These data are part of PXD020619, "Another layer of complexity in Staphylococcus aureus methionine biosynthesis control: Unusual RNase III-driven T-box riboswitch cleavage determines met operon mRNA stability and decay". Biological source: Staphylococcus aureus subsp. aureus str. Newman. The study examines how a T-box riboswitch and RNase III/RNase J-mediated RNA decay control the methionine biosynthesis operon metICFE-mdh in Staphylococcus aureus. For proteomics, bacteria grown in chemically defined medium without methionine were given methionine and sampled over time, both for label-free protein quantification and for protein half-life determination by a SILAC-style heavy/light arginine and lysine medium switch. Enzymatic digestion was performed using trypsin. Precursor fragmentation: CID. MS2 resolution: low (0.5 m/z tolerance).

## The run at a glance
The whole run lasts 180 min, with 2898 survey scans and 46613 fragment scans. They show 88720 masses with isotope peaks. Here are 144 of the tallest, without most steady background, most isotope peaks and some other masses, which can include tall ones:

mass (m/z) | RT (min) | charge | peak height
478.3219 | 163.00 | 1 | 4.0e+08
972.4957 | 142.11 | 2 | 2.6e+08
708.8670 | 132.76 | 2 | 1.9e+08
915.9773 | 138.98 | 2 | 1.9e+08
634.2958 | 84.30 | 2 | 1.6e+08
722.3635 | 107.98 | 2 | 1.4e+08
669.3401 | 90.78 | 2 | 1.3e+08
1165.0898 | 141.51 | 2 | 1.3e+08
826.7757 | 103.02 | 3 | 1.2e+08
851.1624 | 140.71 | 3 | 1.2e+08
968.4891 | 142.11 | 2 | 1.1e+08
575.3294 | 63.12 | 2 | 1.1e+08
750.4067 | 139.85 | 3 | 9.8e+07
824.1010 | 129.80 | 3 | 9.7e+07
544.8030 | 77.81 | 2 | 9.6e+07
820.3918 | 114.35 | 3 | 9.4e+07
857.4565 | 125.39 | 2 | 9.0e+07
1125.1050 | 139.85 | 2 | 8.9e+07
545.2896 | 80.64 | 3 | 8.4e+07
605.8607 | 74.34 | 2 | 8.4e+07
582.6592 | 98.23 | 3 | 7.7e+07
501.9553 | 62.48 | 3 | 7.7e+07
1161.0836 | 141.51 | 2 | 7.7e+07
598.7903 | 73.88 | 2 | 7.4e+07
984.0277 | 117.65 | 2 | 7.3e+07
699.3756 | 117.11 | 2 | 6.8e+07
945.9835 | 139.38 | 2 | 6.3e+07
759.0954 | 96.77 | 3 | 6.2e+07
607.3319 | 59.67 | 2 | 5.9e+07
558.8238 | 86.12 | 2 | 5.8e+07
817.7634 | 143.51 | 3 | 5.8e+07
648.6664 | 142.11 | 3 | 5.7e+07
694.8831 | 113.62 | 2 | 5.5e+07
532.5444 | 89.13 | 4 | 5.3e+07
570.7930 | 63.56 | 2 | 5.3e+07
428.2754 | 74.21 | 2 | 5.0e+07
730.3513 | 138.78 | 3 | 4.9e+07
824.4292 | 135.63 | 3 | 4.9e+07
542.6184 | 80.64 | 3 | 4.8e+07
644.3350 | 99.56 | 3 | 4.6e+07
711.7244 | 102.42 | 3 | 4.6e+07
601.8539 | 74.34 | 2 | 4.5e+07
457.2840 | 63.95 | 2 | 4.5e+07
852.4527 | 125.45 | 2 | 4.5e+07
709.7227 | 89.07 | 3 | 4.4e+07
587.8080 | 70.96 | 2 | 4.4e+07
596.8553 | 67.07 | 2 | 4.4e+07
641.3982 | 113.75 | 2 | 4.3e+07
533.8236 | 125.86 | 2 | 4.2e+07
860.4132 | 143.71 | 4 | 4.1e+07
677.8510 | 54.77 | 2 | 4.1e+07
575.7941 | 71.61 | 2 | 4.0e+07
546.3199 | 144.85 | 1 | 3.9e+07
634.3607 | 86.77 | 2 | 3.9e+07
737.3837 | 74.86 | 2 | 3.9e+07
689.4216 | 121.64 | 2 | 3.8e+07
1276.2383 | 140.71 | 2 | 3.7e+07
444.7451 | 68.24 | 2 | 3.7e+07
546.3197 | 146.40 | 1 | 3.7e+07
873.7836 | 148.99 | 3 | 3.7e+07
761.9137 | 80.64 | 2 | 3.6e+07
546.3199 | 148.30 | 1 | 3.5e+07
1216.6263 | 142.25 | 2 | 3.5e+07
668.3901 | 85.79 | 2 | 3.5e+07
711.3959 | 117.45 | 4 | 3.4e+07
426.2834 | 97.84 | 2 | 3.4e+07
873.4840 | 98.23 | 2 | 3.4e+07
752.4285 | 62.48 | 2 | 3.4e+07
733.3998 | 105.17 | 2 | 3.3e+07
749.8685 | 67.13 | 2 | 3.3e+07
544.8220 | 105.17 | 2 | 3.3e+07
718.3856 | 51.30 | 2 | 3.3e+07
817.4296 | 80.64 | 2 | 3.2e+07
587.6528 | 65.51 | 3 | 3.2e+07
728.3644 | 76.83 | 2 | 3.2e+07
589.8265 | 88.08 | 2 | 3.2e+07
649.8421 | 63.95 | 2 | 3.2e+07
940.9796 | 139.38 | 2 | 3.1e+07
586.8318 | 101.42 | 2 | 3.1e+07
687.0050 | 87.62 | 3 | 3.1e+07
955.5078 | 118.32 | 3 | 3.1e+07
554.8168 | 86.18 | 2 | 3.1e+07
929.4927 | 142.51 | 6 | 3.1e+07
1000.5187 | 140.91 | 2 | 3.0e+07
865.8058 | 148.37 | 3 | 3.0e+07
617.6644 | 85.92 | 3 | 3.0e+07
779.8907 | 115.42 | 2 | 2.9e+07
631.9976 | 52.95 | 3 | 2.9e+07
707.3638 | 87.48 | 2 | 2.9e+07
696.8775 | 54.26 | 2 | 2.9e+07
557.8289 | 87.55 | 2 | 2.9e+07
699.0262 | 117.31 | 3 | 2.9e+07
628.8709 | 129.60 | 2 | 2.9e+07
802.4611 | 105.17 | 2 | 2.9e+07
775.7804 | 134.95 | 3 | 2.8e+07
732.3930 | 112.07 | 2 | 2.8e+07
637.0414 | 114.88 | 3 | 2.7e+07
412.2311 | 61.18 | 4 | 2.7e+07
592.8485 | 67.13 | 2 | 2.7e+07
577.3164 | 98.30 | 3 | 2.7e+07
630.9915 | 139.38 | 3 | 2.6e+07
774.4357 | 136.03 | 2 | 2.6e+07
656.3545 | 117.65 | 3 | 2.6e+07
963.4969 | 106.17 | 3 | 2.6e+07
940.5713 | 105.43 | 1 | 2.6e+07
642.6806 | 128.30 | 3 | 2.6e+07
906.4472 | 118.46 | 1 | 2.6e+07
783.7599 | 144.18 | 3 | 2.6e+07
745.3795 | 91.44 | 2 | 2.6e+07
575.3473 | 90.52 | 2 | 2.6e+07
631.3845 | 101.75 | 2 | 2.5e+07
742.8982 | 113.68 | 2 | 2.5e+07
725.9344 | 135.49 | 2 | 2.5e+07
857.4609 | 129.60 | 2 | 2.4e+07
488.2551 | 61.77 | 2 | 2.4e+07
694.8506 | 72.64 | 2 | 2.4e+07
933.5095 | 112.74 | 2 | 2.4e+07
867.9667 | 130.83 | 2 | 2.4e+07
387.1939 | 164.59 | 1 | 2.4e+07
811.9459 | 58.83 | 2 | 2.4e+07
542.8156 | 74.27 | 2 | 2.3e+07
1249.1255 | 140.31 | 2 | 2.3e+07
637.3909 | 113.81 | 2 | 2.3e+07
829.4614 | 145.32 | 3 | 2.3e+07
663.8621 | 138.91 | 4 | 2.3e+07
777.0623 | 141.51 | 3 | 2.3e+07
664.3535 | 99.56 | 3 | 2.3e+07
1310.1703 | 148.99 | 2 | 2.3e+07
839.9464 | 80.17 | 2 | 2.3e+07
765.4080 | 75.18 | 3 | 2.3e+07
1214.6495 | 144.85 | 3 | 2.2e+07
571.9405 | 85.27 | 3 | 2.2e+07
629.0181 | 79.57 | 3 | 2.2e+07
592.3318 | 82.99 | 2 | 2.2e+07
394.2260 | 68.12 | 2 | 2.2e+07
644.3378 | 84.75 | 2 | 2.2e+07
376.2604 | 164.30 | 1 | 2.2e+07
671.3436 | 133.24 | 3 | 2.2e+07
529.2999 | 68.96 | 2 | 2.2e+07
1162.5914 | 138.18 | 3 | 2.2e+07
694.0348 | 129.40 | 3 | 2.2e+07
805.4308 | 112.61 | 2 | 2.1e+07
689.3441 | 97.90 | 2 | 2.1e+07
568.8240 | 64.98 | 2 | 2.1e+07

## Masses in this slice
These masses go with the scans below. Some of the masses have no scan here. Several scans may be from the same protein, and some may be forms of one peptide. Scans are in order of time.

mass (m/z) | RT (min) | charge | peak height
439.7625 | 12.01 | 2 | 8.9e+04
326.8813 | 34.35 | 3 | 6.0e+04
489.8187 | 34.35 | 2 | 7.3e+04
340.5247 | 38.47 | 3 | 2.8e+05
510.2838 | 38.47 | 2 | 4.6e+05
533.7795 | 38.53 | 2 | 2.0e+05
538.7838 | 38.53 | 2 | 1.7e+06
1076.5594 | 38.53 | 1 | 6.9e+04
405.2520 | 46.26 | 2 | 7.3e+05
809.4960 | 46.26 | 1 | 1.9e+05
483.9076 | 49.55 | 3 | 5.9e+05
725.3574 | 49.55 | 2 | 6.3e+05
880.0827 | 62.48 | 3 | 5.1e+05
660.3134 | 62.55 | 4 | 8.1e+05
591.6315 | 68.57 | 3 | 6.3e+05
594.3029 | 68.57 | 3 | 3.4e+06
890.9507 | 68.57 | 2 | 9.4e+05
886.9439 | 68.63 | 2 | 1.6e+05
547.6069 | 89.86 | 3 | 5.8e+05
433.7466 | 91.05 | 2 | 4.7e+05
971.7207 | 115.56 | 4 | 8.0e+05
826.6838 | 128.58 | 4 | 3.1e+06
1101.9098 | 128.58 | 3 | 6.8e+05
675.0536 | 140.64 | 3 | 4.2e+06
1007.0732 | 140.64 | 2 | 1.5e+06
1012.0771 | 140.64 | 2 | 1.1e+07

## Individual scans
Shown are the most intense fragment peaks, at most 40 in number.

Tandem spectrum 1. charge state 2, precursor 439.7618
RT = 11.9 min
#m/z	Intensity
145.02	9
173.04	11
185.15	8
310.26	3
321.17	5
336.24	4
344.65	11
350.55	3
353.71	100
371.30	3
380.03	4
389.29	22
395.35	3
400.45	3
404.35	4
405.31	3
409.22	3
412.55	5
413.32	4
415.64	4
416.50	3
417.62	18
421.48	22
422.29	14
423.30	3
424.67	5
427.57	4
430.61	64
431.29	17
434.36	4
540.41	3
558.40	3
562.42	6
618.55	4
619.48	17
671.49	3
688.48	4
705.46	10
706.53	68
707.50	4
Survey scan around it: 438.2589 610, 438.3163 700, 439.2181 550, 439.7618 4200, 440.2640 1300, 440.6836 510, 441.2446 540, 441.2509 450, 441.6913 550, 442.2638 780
Rank 1: TASGQLK(+8)R(+10)
Match probability: 99%
Protein: Large ribosomal subunit protein bL35 (rpmI, A6QHL3)
Interpreted peaks:
185.15 → y1
321.17 → y2
434.36 → y3
562.42 → y4
619.48 → y5
310.26 → y5++
706.53 → y6
353.71 → y6++
389.29 → y7++
173.04 → b2
558.40 → b6
688.48 → y6-H2O
540.41 → b6-H2O
145.02 → a2
430.61 → p-H2O++
707.50 → y6 isotope

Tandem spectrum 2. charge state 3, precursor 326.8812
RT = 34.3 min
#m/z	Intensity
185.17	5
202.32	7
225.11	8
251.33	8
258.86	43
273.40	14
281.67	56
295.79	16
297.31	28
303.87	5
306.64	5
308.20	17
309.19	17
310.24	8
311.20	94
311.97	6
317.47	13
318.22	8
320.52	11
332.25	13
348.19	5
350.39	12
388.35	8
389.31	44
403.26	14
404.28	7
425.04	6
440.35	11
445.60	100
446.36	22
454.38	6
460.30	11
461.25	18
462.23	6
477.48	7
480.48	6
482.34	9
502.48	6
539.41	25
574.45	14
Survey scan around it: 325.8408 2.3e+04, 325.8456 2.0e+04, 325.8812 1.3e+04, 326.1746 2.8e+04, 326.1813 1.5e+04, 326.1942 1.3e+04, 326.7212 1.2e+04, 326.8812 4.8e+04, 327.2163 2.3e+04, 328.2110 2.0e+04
Rank 1: VK(+8)QLLAYK(+8)
Match probability: 90%
Protein: Large ribosomal subunit protein bL35 (rpmI, A6QHL3)
Interpreted peaks:
318.22 → y2
389.31 → y3
502.48 → y4
308.20 → y5++
440.35 → y7++
477.48 → b4
295.79 → b5++

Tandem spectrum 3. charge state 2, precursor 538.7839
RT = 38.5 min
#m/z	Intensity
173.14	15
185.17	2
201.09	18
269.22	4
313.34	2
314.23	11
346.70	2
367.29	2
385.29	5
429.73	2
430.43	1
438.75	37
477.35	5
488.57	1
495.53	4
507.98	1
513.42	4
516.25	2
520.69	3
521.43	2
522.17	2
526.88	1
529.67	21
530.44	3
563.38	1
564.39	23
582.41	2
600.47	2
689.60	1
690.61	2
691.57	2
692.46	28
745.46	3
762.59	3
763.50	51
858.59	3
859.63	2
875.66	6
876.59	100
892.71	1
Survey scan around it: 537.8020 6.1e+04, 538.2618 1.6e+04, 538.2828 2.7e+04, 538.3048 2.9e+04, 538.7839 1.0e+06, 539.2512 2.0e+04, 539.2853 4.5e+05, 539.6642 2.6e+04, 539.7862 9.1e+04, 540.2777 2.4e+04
Rank 1: TVIAQSYER(+10)
Match probability: 99%
Protein: Aconitate hydratase A (acnA, P63433)
Interpreted peaks:
477.35 → y3
564.39 → y4
692.46 → y5
346.70 → y5++
763.50 → y6
876.59 → y7
438.75 → y7++
201.09 → b2
385.29 → b4
513.42 → b5
600.47 → b6
858.59 → y7-H2O
367.29 → b4-H2O
495.53 → b5-H2O
582.41 → b6-H2O
875.66 → b8-NH3
173.14 → a2
314.23 → y2 or b3
529.67 → p-H2O++
859.63 → y7-H2O isotope

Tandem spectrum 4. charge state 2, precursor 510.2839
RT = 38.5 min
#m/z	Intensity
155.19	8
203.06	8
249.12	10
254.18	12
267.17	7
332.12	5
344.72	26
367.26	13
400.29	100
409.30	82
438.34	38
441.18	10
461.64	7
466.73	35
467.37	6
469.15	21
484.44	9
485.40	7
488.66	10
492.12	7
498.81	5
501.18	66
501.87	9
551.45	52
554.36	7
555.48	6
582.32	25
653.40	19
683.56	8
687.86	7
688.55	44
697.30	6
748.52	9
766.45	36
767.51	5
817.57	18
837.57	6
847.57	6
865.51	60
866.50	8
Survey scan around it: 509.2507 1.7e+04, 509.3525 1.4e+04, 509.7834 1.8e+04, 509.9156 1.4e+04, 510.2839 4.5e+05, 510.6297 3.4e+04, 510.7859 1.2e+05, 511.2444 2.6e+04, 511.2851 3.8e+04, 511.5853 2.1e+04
Rank 1: SDEHIALVK(+8)
Match probability: 99%
Protein: Aconitate hydratase A (acnA, P63433)
Interpreted peaks:
155.19 → y1
254.18 → y2
367.26 → y3
438.34 → y4
551.45 → y5
688.55 → y6
344.72 → y6++
817.57 → y7
409.30 → y7++
466.73 → y8++
203.06 → b2
332.12 → b3
469.15 → b4
582.32 → b5
653.40 → b6
766.45 → b7
865.51 → b8
748.52 → b7-H2O
847.57 → b8-H2O
554.36 → a5
837.57 → a8
501.18 → p-H2O++
767.51 → b7 isotope
866.50 → b8 isotope

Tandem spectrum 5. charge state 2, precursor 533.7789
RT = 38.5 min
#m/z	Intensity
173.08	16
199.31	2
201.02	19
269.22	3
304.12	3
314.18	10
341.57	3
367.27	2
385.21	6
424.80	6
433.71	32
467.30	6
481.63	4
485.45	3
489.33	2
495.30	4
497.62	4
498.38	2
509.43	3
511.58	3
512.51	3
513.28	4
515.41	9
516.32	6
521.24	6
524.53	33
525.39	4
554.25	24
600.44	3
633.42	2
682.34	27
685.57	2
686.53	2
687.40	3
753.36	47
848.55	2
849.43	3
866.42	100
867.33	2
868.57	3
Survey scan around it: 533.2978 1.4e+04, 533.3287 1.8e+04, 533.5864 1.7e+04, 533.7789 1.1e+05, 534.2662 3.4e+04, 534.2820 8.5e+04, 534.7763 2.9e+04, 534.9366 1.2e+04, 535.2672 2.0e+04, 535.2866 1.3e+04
Against scan 3, the neutral mass is about 10.01 Da lighter. Shared peaks include that scan's b2, b4, b5 and b6. Moved by the same mass: scan 3's y3 to 467.30, y4 to 554.25, y5 to 682.34, y6 to 753.36, y7 to 866.42.
Rank 1: TVIAQSYER
Match probability: 99%
Protein: Aconitate hydratase A (acnA, P63433)
Interpreted peaks:
304.12 → y2
467.30 → y3
554.25 → y4
682.34 → y5
753.36 → y6
866.42 → y7
433.71 → y7++
201.02 → b2
314.18 → b3
385.21 → b4
513.28 → b5
600.44 → b6
849.43 → y7-NH3
367.27 → b4-H2O
495.30 → b5-H2O
173.08 → a2
524.53 → p-H2O++
867.33 → y7 isotope

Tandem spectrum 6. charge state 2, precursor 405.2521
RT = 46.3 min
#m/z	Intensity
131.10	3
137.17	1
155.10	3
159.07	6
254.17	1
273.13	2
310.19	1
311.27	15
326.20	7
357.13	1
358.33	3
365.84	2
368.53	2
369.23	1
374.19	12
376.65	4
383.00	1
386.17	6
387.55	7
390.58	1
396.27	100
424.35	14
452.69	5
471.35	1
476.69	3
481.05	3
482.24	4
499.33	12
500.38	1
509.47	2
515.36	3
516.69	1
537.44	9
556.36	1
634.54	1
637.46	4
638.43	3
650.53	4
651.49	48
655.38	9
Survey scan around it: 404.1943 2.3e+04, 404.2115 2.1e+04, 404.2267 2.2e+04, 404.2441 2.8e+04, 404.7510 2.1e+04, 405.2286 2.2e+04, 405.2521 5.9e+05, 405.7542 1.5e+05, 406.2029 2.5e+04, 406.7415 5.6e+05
Rank 1: GTNLLGVK(+8)
Match probability: 99%
Protein: Aconitate hydratase A (acnA, P63433)
Interpreted peaks:
155.10 → y1
311.27 → y3
424.35 → y4
537.44 → y5
651.49 → y6
326.20 → y6++
159.07 → b2
386.17 → b4
499.33 → b5
556.36 → b6
655.38 → b7
482.24 → b5-NH3
637.46 → b7-H2O
131.10 → a2
358.33 → a4
396.27 → p-H2O++
500.38 → b5 isotope

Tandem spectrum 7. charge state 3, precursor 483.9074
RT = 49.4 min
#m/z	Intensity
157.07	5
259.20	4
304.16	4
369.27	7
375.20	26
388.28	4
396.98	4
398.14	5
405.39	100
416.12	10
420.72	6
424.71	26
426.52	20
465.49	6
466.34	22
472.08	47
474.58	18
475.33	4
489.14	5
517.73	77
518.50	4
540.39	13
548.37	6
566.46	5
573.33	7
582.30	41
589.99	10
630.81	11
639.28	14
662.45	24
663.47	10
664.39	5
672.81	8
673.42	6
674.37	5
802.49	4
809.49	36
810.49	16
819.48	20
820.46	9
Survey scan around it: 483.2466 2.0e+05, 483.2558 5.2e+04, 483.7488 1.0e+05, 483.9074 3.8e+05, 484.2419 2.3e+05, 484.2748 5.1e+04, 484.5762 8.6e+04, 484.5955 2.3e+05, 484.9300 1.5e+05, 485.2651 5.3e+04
Rank 1: DGNEGEVPFK(+8)PSR(+10)
Match probability: 99%
Protein: Aconitate hydratase A (acnA, P63433)
Interpreted peaks:
369.27 → y3
375.20 → y6++
424.71 → y7++
489.14 → y8++
517.73 → y9++
582.30 → y10++
639.28 → y11++
416.12 → b4
589.99 → b11++
573.33 → y10-H2O++
398.14 → b4-H2O
259.20 → a3
630.81 → y11-NH3++ or y11-H2O++

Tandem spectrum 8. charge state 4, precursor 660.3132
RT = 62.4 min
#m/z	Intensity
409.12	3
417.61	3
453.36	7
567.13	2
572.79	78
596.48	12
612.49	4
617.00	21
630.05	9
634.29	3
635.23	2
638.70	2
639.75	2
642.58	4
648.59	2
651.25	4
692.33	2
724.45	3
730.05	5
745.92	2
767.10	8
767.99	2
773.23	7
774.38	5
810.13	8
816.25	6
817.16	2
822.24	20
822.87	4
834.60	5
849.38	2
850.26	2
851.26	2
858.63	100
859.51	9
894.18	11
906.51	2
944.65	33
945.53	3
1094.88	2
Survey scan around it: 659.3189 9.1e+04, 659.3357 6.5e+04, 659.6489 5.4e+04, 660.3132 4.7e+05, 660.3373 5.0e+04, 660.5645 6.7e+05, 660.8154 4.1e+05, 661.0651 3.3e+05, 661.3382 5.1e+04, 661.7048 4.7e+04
Rank 1: SSFENSVTAPAGNQGHGLDK(+8)SEFDK(+8)
Match probability: 99%
Protein: Aconitate hydratase A (acnA, P63433)
Interpreted peaks:
745.92 → y13++
810.13 → y15++
858.63 → y16++
572.79 → y16+++
894.18 → y17++
944.65 → y18++
630.05 → y18+++
822.24 → y23+++
634.29 → b6-H2O
596.48 → y10++ or y17+++

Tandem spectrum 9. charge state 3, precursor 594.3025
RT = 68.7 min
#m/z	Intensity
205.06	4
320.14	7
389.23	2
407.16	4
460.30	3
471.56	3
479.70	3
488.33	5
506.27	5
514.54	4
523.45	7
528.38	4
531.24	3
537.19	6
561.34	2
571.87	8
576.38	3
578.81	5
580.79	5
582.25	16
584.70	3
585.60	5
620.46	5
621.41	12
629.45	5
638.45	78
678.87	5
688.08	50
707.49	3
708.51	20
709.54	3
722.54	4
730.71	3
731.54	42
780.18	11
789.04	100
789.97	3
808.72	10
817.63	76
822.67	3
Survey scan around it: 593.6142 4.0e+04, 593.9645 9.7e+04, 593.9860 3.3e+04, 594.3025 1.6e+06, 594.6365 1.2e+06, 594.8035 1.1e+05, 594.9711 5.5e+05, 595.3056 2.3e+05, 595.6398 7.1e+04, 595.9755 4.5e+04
Rank 1: FGDSVTTDHISPAGAIGK(+8)
Match probability: 99%
Protein: Aconitate hydratase A (acnA, P63433)
Interpreted peaks:
621.41 → y7
708.51 → y8
638.45 → y13++
688.08 → y14++
731.54 → y15++
789.04 → y16++
817.63 → y17++
205.06 → b2
320.14 → b3
407.16 → b4
506.27 → b5
580.79 → b11++
780.18 → y16-H2O++
808.72 → y17-H2O++
389.23 → b4-H2O
709.54 → y8 isotope

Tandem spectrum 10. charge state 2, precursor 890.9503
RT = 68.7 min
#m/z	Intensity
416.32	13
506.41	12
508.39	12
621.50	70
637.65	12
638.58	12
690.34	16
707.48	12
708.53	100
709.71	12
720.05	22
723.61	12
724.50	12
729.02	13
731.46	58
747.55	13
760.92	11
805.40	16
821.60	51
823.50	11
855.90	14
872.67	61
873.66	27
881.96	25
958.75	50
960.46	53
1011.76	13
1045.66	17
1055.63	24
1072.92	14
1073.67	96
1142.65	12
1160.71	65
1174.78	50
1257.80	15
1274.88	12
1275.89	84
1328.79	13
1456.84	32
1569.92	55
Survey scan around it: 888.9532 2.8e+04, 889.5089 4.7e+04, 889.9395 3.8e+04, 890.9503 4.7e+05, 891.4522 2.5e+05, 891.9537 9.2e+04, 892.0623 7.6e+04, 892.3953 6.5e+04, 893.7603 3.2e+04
The same neutral mass as scan 9, in a different charge state and at about the same time. Recurring here: that scan's b5, y7, y8, y13++ and y15++.
Rank 1: FGDSVTTDHISPAGAIGK(+8)
Match probability: 99%
Protein: Aconitate hydratase A (acnA, P63433)
Interpreted peaks:
621.50 → y7
708.53 → y8
821.60 → y9
958.75 → y10
1174.78 → y12
1275.89 → y13
638.58 → y13++
731.46 → y15++
506.41 → b5
823.50 → b8
960.46 → b9
1160.71 → b11
1328.79 → b13
1456.84 → b15
729.02 → b15++
1569.92 → b16
690.34 → b7-H2O
805.40 → b8-H2O
1055.63 → b10-H2O
1142.65 → b11-H2O
1045.66 → a10
1073.67 → y11 or b10
1257.80 → b12 or y13-H2O
881.96 → p-H2O++
709.71 → y8 isotope

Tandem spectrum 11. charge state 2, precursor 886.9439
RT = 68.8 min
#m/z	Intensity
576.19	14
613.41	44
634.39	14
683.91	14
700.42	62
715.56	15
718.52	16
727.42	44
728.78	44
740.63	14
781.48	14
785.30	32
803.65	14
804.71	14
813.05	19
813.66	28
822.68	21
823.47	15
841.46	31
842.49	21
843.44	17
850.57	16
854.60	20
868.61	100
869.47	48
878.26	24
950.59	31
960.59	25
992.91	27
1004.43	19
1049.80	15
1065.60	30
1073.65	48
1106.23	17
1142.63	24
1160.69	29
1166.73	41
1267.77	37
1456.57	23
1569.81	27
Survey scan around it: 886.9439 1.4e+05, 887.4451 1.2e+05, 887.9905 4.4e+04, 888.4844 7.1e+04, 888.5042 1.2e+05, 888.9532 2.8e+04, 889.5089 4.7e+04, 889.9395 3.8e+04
Relative to scan 9, the neutral mass is about 8.01 Da lighter. Moved by the same mass, divided by the ion's charge: that scan's y7 to 613.41, y8 to 700.42, y13++ to 634.39, y14++ to 683.91, y15++ to 727.42.
Rank 1: FGDSVTTDHISPAGAIGK
Match probability: 99%
Protein: Aconitate hydratase A (acnA, P63433)
Interpreted peaks:
613.41 → y7
700.42 → y8
950.59 → y10
1065.60 → y11
1166.73 → y12
1267.77 → y13
634.39 → y13++
683.91 → y14++
727.42 → y15++
960.59 → b9
1073.65 → b10
1160.69 → b11
1456.57 → b15
1569.81 → b16
718.52 → y15-H2O++
1142.63 → b11-H2O
785.30 → y16++ or b16++
813.66 → y9 or y17++
878.26 → p-H2O++

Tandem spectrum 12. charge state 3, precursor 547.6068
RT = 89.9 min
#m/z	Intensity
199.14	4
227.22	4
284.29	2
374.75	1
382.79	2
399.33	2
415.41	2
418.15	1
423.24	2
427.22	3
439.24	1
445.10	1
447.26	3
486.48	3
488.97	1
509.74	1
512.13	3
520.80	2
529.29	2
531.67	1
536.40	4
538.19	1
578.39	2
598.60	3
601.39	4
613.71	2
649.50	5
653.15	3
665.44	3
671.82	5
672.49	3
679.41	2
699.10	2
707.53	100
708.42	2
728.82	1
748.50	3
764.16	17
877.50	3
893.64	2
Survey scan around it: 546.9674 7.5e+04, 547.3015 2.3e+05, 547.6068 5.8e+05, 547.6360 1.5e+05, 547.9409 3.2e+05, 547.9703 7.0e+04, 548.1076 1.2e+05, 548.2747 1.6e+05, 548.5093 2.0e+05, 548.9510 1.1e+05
Rank 1: K(+8)QDGDLVEFDAMVR(+10)
Match probability: 99%
Protein: Aconitate hydratase A (acnA, P63433)
Interpreted peaks:
486.48 → y4
601.39 → y5
748.50 → y6
877.50 → y7
665.44 → b6
447.26 → b8++
536.40 → y9-H2O++

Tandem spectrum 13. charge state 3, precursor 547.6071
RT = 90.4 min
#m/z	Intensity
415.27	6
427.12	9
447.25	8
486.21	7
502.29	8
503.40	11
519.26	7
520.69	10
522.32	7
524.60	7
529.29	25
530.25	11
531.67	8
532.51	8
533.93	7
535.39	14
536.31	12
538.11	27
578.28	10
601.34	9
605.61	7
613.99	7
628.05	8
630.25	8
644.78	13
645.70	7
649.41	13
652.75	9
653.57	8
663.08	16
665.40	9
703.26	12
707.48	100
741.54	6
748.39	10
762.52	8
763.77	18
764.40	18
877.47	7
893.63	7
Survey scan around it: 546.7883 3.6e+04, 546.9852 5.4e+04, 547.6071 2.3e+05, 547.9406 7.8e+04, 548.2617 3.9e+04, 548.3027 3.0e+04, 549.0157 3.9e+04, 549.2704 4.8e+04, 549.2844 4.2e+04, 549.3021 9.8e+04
The same precursor as scan 12 and at about the same time. The peaks in common include scan 12's b6, b8++, y4, y5, y6 and y7.
Rank 1: K(+8)QDGDLVEFDAMVR(+10)
Match probability: 85%
Not ruled out: anything else (confidence 15%)
Protein: Aconitate hydratase A (acnA, P63433)
Interpreted peaks:
415.27 → y3
486.21 → y4
601.34 → y5
748.39 → y6
877.47 → y7
665.40 → b6
764.40 → b7
893.63 → b8
447.25 → b8++
520.69 → b9++
578.28 → b10++
613.99 → b11++

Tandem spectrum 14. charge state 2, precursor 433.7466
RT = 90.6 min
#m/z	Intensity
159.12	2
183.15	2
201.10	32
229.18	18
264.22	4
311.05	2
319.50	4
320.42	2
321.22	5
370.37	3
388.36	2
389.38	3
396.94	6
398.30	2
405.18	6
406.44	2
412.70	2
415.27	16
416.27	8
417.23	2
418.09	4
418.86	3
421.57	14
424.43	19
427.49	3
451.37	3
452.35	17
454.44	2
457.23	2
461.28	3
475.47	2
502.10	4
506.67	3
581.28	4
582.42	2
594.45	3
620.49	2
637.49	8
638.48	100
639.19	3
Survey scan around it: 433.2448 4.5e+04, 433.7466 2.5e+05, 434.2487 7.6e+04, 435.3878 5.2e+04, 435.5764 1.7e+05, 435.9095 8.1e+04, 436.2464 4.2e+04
Rank 1: DIWPSIK(+8)
Match probability: 30%
Not ruled out: anything else (confidence 70%)
Protein: Aconitate hydratase A (acnA, P63433), if the peptide is right
Interpreted peaks:
452.35 → y4
638.48 → y5
229.18 → b2
415.27 → b3
620.49 → y5-H2O
581.28 → b5-H2O
201.10 → a2
582.42 → b5-H2O isotope

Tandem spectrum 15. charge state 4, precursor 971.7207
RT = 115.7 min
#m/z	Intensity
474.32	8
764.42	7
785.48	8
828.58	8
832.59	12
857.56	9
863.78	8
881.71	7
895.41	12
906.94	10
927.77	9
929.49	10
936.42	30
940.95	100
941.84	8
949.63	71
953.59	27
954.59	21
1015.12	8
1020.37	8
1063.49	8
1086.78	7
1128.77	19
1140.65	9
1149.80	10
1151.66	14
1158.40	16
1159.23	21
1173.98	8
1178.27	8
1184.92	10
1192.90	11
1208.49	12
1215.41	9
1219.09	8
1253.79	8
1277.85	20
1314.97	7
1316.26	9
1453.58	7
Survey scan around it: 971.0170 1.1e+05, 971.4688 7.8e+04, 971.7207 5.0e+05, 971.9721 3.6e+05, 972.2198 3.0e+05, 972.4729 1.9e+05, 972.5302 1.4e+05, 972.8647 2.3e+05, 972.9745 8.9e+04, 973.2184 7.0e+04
Rank 1: LGPLQFGHSNGQVFLGKDM(ox)QGEPNYSSQIAYEIDK
Match probability: 30%
Not ruled out: anything else (confidence 70%)
Interpreted peaks:
764.42 → y13++
857.56 → y15++
1453.58 → b27++
832.59 → b8-H2O
1192.90 → y21-H2O++ or y21-NH3++
1208.49 → b33+++ or a12

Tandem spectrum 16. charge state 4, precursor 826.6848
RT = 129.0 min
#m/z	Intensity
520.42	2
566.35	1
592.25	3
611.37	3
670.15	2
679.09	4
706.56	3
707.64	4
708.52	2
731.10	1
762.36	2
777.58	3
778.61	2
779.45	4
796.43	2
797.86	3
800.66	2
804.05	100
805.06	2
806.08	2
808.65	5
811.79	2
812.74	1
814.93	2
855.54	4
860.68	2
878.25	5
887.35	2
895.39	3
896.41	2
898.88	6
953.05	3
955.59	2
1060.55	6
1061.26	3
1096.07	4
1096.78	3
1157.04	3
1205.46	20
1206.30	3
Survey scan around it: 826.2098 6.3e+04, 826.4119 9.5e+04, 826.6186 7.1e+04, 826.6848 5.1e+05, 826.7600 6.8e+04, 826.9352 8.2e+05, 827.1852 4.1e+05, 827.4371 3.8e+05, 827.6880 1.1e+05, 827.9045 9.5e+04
Rank 1: AFDNYNAVPPATGIVHQVNLEYLASVVHVR(+10)
Match probability: 90%
Protein: Aconitate hydratase A (acnA, P63433)
Interpreted peaks:
706.56 → y6
777.58 → y7
1205.46 → y22++
804.05 → y22+++
611.37 → b5
796.43 → b7
895.39 → b8
779.45 → b7-NH3
778.61 → y7 isotope

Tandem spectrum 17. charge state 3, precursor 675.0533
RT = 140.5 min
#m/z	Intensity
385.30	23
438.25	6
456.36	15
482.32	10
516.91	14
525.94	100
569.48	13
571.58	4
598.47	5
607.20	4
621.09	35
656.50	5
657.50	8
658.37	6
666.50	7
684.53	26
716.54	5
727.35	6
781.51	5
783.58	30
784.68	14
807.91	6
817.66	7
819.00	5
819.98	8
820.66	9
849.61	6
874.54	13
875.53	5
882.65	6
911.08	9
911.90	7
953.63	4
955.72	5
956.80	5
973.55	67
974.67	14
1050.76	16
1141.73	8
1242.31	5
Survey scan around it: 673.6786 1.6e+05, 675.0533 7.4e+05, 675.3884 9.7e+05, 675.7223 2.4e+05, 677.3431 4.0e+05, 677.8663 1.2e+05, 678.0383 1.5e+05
Rank 1: VILQDFTGVPAVVDLASLR(+10)
Match probability: 99%
Protein: Aconitate hydratase A (acnA, P63433)
Interpreted peaks:
385.30 → y3
456.36 → y4
684.53 → y6
783.58 → y7
882.65 → y8
953.63 → y9
1050.76 → y10
525.94 → y10++
849.61 → y16++
716.54 → b6
817.66 → b7
874.54 → b8
973.55 → b9
1141.73 → b11
571.58 → b11++
621.09 → b12++
819.98 → b16++
666.50 → y6-H2O
516.91 → y10-H2O++
955.72 → b9-H2O
911.08 → b18-H2O++
569.48 → y5 or b5
875.53 → b8 isotope
974.67 → b9 isotope

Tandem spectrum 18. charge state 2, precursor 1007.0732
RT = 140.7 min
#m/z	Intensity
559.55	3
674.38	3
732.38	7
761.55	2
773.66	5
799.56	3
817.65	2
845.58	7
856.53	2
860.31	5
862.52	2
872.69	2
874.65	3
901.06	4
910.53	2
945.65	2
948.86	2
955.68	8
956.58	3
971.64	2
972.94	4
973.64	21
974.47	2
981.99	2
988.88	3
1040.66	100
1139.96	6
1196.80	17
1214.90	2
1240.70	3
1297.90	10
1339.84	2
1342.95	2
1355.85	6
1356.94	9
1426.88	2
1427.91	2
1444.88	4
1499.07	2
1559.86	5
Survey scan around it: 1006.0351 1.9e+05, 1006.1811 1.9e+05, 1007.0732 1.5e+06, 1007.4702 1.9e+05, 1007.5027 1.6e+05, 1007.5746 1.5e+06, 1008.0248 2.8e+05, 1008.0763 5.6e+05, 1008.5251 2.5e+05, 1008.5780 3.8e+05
Relative to scan 17, this peptide measures about 10.01 Da lighter. Recurring here: that scan's b7, b8 and b9. Shifted by that mass: that scan's y6 to 674.38, y7 to 773.66, y8 to 872.69, y10 to 1040.66.
Rank 1: VILQDFTGVPAVVDLASLR
Match probability: 99%
Protein: Aconitate hydratase A (acnA, P63433)
Interpreted peaks:
559.55 → y5
674.38 → y6
773.66 → y7
872.69 → y8
1040.66 → y10
1139.96 → y11
1196.80 → y12
1297.90 → y13
1444.88 → y14
1559.86 → y15
901.06 → y17++
817.65 → b7
874.65 → b8
973.64 → b9
1240.70 → b12
1339.84 → b13
1427.91 → y14-NH3
799.56 → b7-H2O
856.53 → b8-H2O
955.68 → b9-H2O
974.47 → b9 isotope

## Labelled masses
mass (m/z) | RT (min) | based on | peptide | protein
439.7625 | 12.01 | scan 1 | TASGQLK(+8)R(+10) | rpmI
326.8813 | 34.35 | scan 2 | VK(+8)QLLAYK(+8) | rpmI
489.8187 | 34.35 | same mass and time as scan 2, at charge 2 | VK(+8)QLLAYK(+8) | rpmI
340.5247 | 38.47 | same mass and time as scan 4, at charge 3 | SDEHIALVK(+8) | acnA
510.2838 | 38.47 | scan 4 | SDEHIALVK(+8) | acnA
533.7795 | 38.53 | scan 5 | TVIAQSYER | acnA
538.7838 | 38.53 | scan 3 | TVIAQSYER(+10) | acnA
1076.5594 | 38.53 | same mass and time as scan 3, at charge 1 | TVIAQSYER(+10) | acnA
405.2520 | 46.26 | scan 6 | GTNLLGVK(+8) | acnA
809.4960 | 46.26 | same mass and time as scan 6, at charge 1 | GTNLLGVK(+8) | acnA
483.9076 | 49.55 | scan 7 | DGNEGEVPFK(+8)PSR(+10) | acnA
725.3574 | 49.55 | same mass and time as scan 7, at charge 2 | DGNEGEVPFK(+8)PSR(+10) | acnA
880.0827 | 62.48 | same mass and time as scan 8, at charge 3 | SSFENSVTAPAGNQGHGLDK(+8)SEFDK(+8) | acnA
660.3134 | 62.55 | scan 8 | SSFENSVTAPAGNQGHGLDK(+8)SEFDK(+8) | acnA
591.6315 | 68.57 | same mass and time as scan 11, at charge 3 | FGDSVTTDHISPAGAIGK | acnA
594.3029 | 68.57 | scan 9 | FGDSVTTDHISPAGAIGK(+8) | acnA
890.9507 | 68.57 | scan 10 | FGDSVTTDHISPAGAIGK(+8) | acnA
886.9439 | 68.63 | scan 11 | FGDSVTTDHISPAGAIGK | acnA
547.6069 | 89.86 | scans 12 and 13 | K(+8)QDGDLVEFDAMVR(+10) | acnA
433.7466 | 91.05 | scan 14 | DIWPSIK(+8) (only a guess) | acnA, if the peptide is right
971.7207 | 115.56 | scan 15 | LGPLQFGHSNGQVFLGKDM(ox)QGEPNYSSQIAYEIDK (only a guess) | -
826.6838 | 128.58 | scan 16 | AFDNYNAVPPATGIVHQVNLEYLASVVHVR(+10) | acnA
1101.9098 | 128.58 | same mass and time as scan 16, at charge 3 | AFDNYNAVPPATGIVHQVNLEYLASVVHVR(+10) | acnA
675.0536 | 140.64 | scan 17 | VILQDFTGVPAVVDLASLR(+10) | acnA
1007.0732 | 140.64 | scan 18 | VILQDFTGVPAVVDLASLR | acnA
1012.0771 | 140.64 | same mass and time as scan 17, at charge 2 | VILQDFTGVPAVVDLASLR(+10) | acnA

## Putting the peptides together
- Scans 1 and 2: 2 peptides of Large ribosomal subunit protein bL35 (rpmI, A6QHL3). These scans cover residues 17-24 and 58-65 of its 66 residues.
- Scans 3, 4, 5, 6, 7, 8, 9, 10, 11, 12, 13, 16, 17 and 18: 9 peptides of Aconitate hydratase A (acnA, P63433). These scans cover residues 73-104, 166-195, 333-341, 392-416, 677-694, 793-809 and 862-875 of its 901 residues. Scan 14 may belong here too.